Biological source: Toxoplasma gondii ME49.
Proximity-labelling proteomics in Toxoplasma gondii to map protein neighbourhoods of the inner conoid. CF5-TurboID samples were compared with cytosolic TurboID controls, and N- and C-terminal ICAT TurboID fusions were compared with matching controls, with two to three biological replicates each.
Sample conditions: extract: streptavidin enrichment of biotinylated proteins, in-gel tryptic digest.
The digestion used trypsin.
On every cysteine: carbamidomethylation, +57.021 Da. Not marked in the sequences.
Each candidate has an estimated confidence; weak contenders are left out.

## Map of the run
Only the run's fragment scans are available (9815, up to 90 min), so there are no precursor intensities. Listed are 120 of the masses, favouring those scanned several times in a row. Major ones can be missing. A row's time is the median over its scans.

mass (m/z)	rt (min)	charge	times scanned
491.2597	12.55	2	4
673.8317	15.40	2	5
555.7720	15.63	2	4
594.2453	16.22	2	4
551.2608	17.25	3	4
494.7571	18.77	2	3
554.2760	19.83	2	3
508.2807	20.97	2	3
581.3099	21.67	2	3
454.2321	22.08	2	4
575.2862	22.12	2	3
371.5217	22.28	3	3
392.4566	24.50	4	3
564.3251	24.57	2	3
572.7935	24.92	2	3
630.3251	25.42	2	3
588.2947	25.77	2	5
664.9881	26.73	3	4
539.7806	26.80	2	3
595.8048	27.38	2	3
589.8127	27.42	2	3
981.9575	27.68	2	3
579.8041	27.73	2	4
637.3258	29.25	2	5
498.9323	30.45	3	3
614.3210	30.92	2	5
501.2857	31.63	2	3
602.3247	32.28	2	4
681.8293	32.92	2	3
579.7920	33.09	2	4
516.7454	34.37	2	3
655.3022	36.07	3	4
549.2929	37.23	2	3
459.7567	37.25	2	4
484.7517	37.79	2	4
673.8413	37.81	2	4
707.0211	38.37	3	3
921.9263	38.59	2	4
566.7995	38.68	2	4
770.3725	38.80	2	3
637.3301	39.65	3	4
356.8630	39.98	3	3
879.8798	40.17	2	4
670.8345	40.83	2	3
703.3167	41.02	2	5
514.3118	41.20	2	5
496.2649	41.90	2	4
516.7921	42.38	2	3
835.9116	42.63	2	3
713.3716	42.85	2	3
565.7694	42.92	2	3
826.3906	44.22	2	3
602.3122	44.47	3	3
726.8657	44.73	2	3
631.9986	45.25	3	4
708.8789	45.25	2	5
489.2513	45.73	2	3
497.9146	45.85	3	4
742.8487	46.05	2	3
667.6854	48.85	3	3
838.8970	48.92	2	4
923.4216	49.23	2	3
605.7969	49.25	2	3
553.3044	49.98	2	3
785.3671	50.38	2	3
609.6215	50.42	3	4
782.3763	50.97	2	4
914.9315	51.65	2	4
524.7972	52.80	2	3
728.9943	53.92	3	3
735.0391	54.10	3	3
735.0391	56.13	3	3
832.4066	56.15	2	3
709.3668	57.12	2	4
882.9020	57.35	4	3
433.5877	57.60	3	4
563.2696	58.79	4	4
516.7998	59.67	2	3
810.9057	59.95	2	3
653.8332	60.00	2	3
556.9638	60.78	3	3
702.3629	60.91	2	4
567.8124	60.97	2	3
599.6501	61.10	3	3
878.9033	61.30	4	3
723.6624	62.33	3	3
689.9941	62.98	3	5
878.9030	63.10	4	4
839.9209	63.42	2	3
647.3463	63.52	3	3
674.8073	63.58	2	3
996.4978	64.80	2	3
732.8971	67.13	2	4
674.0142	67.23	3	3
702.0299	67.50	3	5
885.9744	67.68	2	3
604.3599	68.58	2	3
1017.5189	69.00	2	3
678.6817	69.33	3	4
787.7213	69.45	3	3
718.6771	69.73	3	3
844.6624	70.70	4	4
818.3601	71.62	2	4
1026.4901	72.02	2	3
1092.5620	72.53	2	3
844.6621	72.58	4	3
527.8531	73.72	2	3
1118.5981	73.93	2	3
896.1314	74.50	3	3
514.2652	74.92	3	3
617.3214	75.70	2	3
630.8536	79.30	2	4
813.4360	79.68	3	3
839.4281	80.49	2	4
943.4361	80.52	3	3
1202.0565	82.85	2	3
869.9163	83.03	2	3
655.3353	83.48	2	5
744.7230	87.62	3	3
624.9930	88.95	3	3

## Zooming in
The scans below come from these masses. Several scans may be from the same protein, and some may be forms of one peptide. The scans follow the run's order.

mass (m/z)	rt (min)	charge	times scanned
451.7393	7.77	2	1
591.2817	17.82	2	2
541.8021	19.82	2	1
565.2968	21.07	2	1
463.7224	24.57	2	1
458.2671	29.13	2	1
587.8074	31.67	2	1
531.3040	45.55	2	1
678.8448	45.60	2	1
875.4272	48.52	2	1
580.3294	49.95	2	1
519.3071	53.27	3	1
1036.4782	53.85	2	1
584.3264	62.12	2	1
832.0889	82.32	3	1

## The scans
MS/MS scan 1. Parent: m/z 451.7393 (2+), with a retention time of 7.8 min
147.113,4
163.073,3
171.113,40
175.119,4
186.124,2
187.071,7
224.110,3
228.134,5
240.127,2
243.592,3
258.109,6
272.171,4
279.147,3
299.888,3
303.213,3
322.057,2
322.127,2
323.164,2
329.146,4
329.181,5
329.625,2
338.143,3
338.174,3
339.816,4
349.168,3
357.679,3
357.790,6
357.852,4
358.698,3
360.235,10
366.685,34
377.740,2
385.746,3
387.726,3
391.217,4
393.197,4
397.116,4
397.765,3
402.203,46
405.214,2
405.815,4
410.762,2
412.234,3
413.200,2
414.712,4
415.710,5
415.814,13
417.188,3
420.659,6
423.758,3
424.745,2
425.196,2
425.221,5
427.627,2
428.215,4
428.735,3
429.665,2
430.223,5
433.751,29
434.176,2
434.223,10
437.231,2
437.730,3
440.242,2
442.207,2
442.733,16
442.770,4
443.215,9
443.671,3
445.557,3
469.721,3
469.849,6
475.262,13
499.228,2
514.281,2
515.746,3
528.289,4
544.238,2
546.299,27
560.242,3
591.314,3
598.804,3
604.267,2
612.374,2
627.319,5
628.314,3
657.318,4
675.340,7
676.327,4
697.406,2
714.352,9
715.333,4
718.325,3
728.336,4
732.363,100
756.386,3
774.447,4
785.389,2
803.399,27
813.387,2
ID: VAGEADGRK, 0.99
Fragment assignments:
y7	732.363
y8++	402.203
b2	171.113
y7++	366.685
y5	546.299
y8	803.399
prec-H2O++	442.733
y4	475.262
y3	360.235
y7-H2O	714.352
int. GE	187.071
y6	675.340
int. AGE	258.109
b3	228.134
y5-H2O	528.289
y8-H2O++	393.197
y7-NH3	715.333
y1	147.113
int. AGEA	329.146
b5	428.215
y7-H2O++	357.679
y2	303.213
y6++	338.174
y8-H2O	785.389

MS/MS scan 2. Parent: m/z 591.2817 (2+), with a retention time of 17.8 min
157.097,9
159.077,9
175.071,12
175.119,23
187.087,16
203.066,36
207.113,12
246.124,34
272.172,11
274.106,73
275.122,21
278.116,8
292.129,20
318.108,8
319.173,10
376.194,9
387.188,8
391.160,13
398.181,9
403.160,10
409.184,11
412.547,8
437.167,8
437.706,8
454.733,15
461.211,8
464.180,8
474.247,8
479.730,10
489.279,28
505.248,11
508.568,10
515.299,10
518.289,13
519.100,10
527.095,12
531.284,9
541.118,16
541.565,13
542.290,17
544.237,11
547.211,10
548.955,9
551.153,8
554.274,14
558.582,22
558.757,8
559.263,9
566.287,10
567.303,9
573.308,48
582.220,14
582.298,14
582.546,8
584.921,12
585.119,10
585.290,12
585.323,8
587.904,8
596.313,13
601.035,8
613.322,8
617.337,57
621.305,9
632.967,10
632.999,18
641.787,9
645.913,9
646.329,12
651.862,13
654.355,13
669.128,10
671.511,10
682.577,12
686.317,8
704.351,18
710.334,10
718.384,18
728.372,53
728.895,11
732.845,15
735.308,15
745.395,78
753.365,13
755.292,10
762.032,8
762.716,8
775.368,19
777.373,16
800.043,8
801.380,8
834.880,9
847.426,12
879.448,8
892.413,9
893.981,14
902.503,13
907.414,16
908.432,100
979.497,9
ID: SDAYQQLNSR, 0.99
Fragment assignments:
y6	745.395
b3	274.106
y5	617.337
y6-NH3	728.372
b2	203.066
y4	489.279
y1	175.119
y7++	454.733
a2	175.071
b5-H2O	547.211
y8	979.497
y3	376.194
b4	437.167
Another precursor seems to contribute: NGYESNVVGSR [z=2] - y3 319.173, b4 464.180, y7 718.384, y8 847.426

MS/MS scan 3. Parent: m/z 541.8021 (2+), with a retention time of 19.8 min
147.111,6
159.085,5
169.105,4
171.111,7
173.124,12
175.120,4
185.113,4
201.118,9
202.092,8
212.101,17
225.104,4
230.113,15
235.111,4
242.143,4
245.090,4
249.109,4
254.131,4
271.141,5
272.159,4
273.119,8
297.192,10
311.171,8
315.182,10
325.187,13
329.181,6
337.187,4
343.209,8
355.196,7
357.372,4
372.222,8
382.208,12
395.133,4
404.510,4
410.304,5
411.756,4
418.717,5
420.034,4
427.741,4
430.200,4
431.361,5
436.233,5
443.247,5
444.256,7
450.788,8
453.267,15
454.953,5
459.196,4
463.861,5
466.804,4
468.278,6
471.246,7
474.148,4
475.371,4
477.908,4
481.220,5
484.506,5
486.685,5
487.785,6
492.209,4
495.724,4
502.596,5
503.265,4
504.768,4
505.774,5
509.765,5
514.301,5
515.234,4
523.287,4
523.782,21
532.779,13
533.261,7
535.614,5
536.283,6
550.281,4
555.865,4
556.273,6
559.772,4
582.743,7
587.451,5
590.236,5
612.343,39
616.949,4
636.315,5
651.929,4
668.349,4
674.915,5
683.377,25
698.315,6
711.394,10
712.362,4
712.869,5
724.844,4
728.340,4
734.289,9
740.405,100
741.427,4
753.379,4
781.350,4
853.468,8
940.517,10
ID: AASLGAAPTPAR, 0.99
Fragment assignments:
b9	740.405
y6	612.343
y7	683.377
b3-H2O	212.101
b3	230.113
b4-H2O	325.187
b5-H2O	382.208
y10	940.517
y3	343.209
y4	444.256
int. ASLG	329.181
y1	175.120
int. ASL	272.159

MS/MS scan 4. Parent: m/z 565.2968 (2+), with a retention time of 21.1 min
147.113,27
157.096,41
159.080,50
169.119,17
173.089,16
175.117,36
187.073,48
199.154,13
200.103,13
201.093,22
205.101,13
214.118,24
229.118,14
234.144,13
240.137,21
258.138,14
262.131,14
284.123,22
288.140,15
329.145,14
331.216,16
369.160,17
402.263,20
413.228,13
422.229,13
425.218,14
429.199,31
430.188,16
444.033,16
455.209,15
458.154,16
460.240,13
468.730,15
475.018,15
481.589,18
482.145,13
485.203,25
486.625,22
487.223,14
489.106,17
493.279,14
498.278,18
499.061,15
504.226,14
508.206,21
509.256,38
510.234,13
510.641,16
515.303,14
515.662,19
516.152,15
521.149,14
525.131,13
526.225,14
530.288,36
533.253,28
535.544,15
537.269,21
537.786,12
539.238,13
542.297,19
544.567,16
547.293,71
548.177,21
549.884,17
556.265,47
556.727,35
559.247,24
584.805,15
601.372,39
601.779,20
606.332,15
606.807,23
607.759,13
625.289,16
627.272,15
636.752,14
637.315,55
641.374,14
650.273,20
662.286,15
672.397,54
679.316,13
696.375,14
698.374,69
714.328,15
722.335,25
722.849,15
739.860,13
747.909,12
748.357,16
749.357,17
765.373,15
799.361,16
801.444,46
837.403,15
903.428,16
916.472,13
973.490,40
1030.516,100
ID: VGGDEAAQAALK, 0.99
Fragment assignments:
y11	1030.516
y7	672.397
y8	801.444
b2	157.096
y10	973.490
y6	601.372
y1	147.113
b3	214.118
b9	799.361
b4	329.145
y9	916.472

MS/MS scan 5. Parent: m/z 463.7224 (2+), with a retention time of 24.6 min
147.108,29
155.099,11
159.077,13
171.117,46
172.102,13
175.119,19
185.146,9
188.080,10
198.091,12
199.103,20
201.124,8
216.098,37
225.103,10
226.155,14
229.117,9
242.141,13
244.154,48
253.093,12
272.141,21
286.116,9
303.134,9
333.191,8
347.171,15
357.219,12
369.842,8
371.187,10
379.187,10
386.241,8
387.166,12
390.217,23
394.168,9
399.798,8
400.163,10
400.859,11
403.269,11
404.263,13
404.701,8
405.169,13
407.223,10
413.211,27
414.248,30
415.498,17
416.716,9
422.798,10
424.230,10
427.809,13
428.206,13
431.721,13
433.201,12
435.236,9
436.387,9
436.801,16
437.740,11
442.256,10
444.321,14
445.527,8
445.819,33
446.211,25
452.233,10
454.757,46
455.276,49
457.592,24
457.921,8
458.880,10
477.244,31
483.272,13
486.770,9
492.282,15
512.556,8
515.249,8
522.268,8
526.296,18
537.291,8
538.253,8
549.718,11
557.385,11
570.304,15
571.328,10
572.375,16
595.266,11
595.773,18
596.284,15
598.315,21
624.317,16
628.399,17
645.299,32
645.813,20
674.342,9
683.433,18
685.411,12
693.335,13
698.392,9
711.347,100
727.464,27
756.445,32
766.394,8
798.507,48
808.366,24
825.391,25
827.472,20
ID: TNSFSGWK, 0.99
Fragment assignments:
y6	711.347
b2	216.098
y4	477.244
y7	825.391
y7-NH3	808.366
y3	390.217
y5	624.317
y6-H2O++	347.171
y6-H2O	693.335
b2-H2O	198.091
b3	303.134
y2	333.191

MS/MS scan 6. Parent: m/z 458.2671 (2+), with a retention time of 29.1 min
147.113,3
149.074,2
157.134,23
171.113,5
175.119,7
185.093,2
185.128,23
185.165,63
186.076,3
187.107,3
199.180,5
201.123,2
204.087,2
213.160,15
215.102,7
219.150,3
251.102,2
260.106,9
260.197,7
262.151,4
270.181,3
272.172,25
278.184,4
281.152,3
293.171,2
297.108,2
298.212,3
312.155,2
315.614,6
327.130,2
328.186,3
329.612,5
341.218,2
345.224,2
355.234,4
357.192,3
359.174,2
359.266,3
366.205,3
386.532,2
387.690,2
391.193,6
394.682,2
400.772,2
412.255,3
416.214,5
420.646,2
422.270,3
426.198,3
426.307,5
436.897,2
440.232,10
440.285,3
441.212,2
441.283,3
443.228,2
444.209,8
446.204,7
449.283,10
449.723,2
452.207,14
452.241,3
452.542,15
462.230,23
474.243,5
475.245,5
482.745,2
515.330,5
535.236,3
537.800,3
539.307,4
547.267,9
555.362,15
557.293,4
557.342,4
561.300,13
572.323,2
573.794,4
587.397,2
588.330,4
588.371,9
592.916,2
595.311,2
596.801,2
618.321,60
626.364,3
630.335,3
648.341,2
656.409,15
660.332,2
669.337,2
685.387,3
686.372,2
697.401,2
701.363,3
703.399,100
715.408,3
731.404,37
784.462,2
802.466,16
ID: ALLGVAESR, 0.99
Fragment assignments:
y6	618.321
y7	731.404
b2	185.128
a2	157.134
y4	462.230
y5	561.300
y1	175.119
y3	391.193
b4	355.234
y2	262.151
b3	298.212
int. LGV	270.181
y7++	366.205
y5++	281.152
int. LGVA	341.218

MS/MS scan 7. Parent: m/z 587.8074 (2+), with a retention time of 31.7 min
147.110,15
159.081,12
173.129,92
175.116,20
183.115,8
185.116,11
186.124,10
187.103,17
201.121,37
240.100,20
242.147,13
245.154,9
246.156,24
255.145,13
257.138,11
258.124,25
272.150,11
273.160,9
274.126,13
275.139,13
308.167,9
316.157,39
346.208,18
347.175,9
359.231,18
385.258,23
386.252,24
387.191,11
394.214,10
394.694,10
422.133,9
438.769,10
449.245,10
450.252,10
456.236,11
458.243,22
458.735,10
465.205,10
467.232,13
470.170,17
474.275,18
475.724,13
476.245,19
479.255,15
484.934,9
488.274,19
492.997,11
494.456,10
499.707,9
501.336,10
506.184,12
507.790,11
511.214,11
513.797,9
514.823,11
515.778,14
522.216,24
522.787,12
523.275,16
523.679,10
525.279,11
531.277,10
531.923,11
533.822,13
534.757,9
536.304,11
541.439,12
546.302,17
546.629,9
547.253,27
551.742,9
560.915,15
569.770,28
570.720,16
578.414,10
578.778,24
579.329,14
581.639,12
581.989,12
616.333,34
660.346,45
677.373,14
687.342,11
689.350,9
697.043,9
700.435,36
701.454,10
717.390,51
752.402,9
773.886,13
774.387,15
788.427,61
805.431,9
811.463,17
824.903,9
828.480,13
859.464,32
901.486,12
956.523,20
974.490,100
ID: SLDAATQELAR, 0.99
Fragment assignments:
y9	974.490
a2	173.129
y7	788.427
y6	717.390
b2	201.121
y5	616.333
y8	859.464
y2	246.156
y1	175.116
y4	488.274
b4	387.191
b7	687.342
b2-H2O	183.115

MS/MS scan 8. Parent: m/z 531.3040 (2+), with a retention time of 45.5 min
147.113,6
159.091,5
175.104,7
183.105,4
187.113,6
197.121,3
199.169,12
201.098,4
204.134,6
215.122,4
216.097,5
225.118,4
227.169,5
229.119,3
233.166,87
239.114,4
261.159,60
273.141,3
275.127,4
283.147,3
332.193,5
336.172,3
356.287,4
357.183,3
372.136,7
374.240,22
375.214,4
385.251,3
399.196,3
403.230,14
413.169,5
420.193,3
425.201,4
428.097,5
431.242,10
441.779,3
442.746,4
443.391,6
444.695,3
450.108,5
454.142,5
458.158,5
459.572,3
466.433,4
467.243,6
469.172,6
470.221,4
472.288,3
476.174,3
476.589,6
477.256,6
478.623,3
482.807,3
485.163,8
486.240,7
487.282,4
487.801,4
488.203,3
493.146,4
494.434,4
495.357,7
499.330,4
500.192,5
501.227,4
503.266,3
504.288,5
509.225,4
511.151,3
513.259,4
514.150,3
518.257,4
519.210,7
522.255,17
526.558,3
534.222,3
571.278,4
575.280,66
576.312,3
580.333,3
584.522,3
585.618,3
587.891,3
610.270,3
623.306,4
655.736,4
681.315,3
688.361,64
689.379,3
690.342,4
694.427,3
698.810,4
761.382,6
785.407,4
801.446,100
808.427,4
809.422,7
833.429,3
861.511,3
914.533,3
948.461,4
ID: FIIIGDAGAGK, 0.99
Fragment assignments:
y9	801.446
a2	233.166
y7	575.280
y8	688.361
b2	261.159
b3	374.240
y5	403.230
y2	204.134
y1	147.113
y4	332.193
y6	518.257
y6-NH3	501.227
y10	914.533
y8-NH3++	336.172

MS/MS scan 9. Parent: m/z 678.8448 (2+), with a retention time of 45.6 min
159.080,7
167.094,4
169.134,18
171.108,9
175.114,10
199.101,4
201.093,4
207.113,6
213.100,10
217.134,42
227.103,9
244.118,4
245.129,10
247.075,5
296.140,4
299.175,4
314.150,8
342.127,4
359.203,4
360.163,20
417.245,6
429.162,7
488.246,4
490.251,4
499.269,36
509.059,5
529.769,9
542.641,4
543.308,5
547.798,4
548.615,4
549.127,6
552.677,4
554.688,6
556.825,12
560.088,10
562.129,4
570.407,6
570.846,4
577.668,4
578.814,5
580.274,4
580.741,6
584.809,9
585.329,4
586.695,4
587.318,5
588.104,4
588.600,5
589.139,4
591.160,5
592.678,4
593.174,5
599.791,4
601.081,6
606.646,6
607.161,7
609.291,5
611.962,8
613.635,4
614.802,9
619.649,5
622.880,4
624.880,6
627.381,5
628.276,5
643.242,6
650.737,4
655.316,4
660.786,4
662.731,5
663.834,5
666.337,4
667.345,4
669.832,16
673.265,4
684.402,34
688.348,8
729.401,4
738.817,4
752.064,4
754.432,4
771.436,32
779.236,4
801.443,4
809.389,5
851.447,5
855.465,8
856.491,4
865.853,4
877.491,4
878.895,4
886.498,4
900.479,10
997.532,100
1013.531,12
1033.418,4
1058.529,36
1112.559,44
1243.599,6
ID: IMDPESPGILER, 0.98
Fragment assignments:
y9	997.532
y10	1112.559
y9++	499.269
y6	684.402
y7	771.436
b3	360.163
y8	900.479
b2	245.129
int. PE	227.103
int. DPES	429.162
y11	1243.599
y3	417.245
int. MD	247.075
int. DPE	342.127

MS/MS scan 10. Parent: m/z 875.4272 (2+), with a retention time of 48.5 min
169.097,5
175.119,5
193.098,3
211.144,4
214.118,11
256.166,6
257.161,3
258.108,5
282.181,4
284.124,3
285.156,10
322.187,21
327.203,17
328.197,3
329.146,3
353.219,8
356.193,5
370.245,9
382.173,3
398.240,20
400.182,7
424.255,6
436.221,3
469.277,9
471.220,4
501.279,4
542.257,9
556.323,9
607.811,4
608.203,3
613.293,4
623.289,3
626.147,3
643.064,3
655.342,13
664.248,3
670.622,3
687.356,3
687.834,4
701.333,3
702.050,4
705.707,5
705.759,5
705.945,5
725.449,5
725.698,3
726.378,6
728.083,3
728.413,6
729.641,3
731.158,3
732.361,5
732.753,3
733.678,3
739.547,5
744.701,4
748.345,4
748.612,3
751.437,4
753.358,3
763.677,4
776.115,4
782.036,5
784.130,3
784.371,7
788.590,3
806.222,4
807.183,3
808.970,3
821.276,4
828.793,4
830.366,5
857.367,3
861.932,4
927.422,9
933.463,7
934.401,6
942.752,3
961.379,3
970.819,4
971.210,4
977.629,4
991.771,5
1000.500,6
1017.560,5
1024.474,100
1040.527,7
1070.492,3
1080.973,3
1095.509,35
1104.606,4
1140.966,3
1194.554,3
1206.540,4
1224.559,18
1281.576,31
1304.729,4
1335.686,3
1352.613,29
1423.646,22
ID: AAALAAGEAPPETYDFR, 0.99
Fragment assignments:
y8	1024.474
y9	1095.509
y11	1281.576
y12	1352.613
y13	1423.646
y2	322.187
b5	398.240
y10	1224.559
b4	327.203
b8	655.342
b3	214.118
b6	469.277
y7	927.422
a5	370.245
int. AAL	256.166
b9	726.378
int. AGE	258.108
y6	830.366
int. AP	169.097
y1	175.119
y10-H2O	1206.540
int. AAGE	329.146

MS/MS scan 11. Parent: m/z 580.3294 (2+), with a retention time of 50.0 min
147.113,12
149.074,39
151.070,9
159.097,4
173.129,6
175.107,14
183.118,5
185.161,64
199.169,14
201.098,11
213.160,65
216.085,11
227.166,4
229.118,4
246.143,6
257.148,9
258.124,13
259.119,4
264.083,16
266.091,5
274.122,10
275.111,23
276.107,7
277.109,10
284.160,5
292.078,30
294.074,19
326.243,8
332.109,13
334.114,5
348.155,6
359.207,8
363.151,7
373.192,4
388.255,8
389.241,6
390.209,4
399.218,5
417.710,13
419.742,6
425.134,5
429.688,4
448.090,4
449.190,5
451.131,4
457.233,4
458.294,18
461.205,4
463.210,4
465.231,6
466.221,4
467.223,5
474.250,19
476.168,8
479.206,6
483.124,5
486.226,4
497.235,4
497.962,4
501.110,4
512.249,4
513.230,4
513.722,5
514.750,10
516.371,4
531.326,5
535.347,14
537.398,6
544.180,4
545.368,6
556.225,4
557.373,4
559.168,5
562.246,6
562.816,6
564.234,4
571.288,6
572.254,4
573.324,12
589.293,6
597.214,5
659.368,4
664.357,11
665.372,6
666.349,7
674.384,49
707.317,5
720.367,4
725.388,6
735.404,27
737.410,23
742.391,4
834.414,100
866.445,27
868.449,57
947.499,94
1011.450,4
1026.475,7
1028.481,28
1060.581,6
ID: VLICTDVLAR, 0.99
Fragment assignments:
y7	834.414
y8	947.499
b2	213.160
a2	185.161
y6	674.384
y8++	474.250
y7++	417.710
b3	326.243
y9	1060.581
Another precursor seems to contribute: MCMAEFLQK [z=2] - y1 147.113, b2 292.078, y3 388.255, y6 735.404, y7 866.445, y8 1026.475

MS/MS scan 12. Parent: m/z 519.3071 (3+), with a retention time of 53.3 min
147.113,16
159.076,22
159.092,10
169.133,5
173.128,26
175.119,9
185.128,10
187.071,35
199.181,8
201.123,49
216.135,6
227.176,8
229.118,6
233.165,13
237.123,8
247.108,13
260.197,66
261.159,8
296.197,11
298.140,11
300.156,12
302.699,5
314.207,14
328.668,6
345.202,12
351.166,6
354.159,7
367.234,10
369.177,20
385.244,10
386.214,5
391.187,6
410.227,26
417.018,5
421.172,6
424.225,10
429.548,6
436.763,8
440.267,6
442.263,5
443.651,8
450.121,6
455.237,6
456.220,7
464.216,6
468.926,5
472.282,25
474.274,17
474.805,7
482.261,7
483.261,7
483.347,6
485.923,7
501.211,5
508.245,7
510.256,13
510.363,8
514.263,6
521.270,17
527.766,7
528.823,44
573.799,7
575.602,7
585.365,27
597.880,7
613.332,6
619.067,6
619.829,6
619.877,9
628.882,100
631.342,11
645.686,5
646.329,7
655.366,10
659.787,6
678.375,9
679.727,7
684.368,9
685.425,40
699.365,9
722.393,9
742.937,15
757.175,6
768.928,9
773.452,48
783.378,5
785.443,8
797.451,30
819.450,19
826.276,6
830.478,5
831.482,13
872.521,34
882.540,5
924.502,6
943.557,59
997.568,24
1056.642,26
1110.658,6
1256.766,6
ID: ADISIIAVGNKVDLK, 0.99
Fragment assignments:
y12++	628.882
y2	260.197
y9	943.557
int. IS	201.123
y7	773.452
y10++	528.823
y13++	685.425
b2	187.071
y8	872.521
y11++	585.365
int. IS-CO	173.128
y10	1056.642
y9++	472.282
a2	159.076
b4-H2O	369.177
y1	147.113
y14++	742.937
int. ISI	314.207
b3	300.156
int. ISI-H2O	296.197
int. SIIA	385.244
int. IA	185.128
y12-H2O++	619.877
int. II-CO	199.181
int. II	227.176
y8++	436.763
b5-H2O	482.261
y12	1256.766
int. DI	229.118

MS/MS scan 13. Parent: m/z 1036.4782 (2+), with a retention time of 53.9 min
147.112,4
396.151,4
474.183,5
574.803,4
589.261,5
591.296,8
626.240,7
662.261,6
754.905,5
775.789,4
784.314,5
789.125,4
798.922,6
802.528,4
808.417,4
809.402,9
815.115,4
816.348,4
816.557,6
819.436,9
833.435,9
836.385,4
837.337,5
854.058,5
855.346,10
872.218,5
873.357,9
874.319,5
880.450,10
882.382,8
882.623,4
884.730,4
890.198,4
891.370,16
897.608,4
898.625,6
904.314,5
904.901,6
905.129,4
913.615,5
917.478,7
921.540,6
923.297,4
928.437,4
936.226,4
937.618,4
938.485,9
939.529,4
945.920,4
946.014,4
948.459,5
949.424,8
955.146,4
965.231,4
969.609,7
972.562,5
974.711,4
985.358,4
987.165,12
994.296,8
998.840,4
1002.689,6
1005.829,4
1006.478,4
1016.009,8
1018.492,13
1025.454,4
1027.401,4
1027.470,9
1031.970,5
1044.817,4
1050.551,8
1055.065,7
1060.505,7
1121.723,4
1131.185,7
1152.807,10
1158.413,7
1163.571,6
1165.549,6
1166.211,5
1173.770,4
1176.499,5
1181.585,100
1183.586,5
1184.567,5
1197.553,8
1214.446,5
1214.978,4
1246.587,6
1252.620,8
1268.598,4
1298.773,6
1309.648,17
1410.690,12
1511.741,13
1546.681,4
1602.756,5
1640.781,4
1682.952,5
ID: STGGEETTGAPGFATDFEAVK, 0.90
Fragment assignments:
y11	1181.585
y13	1309.648
b10	891.370
y15	1511.741
y14	1410.690
y8	880.450
b10-H2O	873.357
prec-H2O++	1027.470
y7	809.402
y12	1252.620
y11++	591.296
y11-H2O	1163.571
b7	662.261
int. PGFATD	589.261
y16	1640.781
y1	147.112

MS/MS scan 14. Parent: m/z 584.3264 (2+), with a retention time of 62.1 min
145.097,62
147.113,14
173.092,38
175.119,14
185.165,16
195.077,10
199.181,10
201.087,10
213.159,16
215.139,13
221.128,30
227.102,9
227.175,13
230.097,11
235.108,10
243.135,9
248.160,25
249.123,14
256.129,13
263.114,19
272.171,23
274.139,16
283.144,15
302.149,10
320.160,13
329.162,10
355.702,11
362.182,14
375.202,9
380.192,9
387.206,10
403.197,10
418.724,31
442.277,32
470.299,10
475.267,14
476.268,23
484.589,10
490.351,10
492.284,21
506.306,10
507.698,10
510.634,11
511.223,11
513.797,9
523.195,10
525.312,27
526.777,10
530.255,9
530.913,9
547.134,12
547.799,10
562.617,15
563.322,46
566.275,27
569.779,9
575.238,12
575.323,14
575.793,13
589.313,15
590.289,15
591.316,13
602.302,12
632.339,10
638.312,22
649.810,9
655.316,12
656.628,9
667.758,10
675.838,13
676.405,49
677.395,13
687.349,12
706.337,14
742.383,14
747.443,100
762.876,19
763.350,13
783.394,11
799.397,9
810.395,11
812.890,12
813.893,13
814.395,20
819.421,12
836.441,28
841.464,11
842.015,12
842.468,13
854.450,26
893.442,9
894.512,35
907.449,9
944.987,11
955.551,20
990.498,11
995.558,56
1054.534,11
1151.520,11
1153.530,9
ID: TATFALAMLTK, 0.99
Fragment assignments:
y7	747.443
a2	145.097
y9	995.558
y6	676.405
y5	563.322
b2	173.092
y8	894.512
y2	248.160
y4	492.284
b3	274.139
prec-H2O++	575.323
y1	147.113
b3-H2O	256.129
int. ATF	320.160
b4-H2O	403.197
int. ALAM	387.206
int. ATF-H2O	302.149

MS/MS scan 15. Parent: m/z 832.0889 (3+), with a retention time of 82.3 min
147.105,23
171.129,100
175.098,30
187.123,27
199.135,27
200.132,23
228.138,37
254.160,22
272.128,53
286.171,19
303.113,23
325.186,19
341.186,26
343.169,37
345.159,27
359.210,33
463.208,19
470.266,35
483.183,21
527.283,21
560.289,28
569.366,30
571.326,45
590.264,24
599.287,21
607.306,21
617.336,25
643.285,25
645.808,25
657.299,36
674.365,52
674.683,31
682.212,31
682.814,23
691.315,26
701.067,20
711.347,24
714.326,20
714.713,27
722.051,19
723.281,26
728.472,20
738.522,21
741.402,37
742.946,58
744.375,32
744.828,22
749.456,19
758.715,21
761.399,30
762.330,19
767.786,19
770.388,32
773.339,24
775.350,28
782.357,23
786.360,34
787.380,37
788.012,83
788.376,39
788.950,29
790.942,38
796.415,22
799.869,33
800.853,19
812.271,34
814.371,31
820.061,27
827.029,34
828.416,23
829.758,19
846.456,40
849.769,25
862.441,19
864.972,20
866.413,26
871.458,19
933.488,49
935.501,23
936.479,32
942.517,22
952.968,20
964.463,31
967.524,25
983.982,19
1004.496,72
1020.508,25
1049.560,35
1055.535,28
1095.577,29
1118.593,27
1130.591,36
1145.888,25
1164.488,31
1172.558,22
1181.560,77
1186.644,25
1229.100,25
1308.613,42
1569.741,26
ID: AVTALLDLQNFGSCASTAGEELVK, 0.90
Fragment assignments:
y6	674.365
y9	933.488
y13	1308.613
y8	846.456
b6	569.366
b11	1186.644
y13-H2O++	645.808
b4-H2O	325.186

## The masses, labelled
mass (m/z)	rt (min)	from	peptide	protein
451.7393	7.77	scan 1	VAGEADGRK	Pre-mRNA processing factor PRP3 (S8EQT4)
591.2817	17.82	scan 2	SDAYQQLNSR	Dynein light intermediate chain (S8ERU0)
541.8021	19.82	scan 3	AASLGAAPTPAR	RNA helicase (A0A125YVU3)
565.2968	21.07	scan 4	VGGDEAAQAALK	K Homology domain-containing protein (S8FAG1)
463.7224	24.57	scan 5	TNSFSGWK	Pre-mRNA processing factor PRP3 (S8EQT4)
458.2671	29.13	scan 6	ALLGVAESR	Pre-mRNA processing factor PRP3 (S8EQT4)
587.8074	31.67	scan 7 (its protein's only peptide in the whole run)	SLDAATQELAR	Uncharacterized protein (S8EX17) (rests on one peptide)
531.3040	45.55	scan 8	FIIIGDAGAGK	Ras family protein (A0A125YZS9)
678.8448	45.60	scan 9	IMDPESPGILER	K Homology domain-containing protein (S8FAG1)
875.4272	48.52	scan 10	AAALAAGEAPPETYDFR	K Homology domain-containing protein (S8FAG1)
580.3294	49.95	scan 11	VLICTDVLAR	RNA helicase (A0A125YVU3)
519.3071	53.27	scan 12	ADISIIAVGNKVDLK	Ras family protein (A0A125YZS9)
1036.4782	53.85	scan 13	STGGEETTGAPGFATDFEAVK	RNA helicase (A0A125YVU3)
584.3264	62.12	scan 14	TATFALAMLTK	RNA helicase (A0A125YVU3)
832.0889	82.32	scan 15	AVTALLDLQNFGSCASTAGEELVK	Dynein light intermediate chain (S8ERU0)

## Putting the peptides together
- Scans 1, 5 and 6: 3 peptides of Pre-mRNA processing factor PRP3 (TGME49_219790, S8EQT4). These scans cover residues 162-170, 651-658 and 662-670 of its 694 residues.
- Scans 2 and 15: 2 peptides of Dynein light intermediate chain (TGME49_247600, S8ERU0). These scans cover residues 346-369 and 398-407 of its 697 residues.
- Scans 3, 11, 13 and 14: 4 peptides of RNA helicase (TGME49_220860, A0A125YVU3). These scans cover residues 75-95, 176-186, 368-379 and 467-476 of its 602 residues.
- Scans 4, 9 and 10: 3 peptides of K Homology domain-containing protein (TGME49_241170, S8FAG1). These scans cover residues 740-751, 1113-1124 and 1132-1148 of its 1275 residues.
- Scans 8 and 12: 2 peptides of Ras family protein (TGME49_257340, A0A125YZS9). These scans cover residues 17-27 and 118-132 of its 214 residues.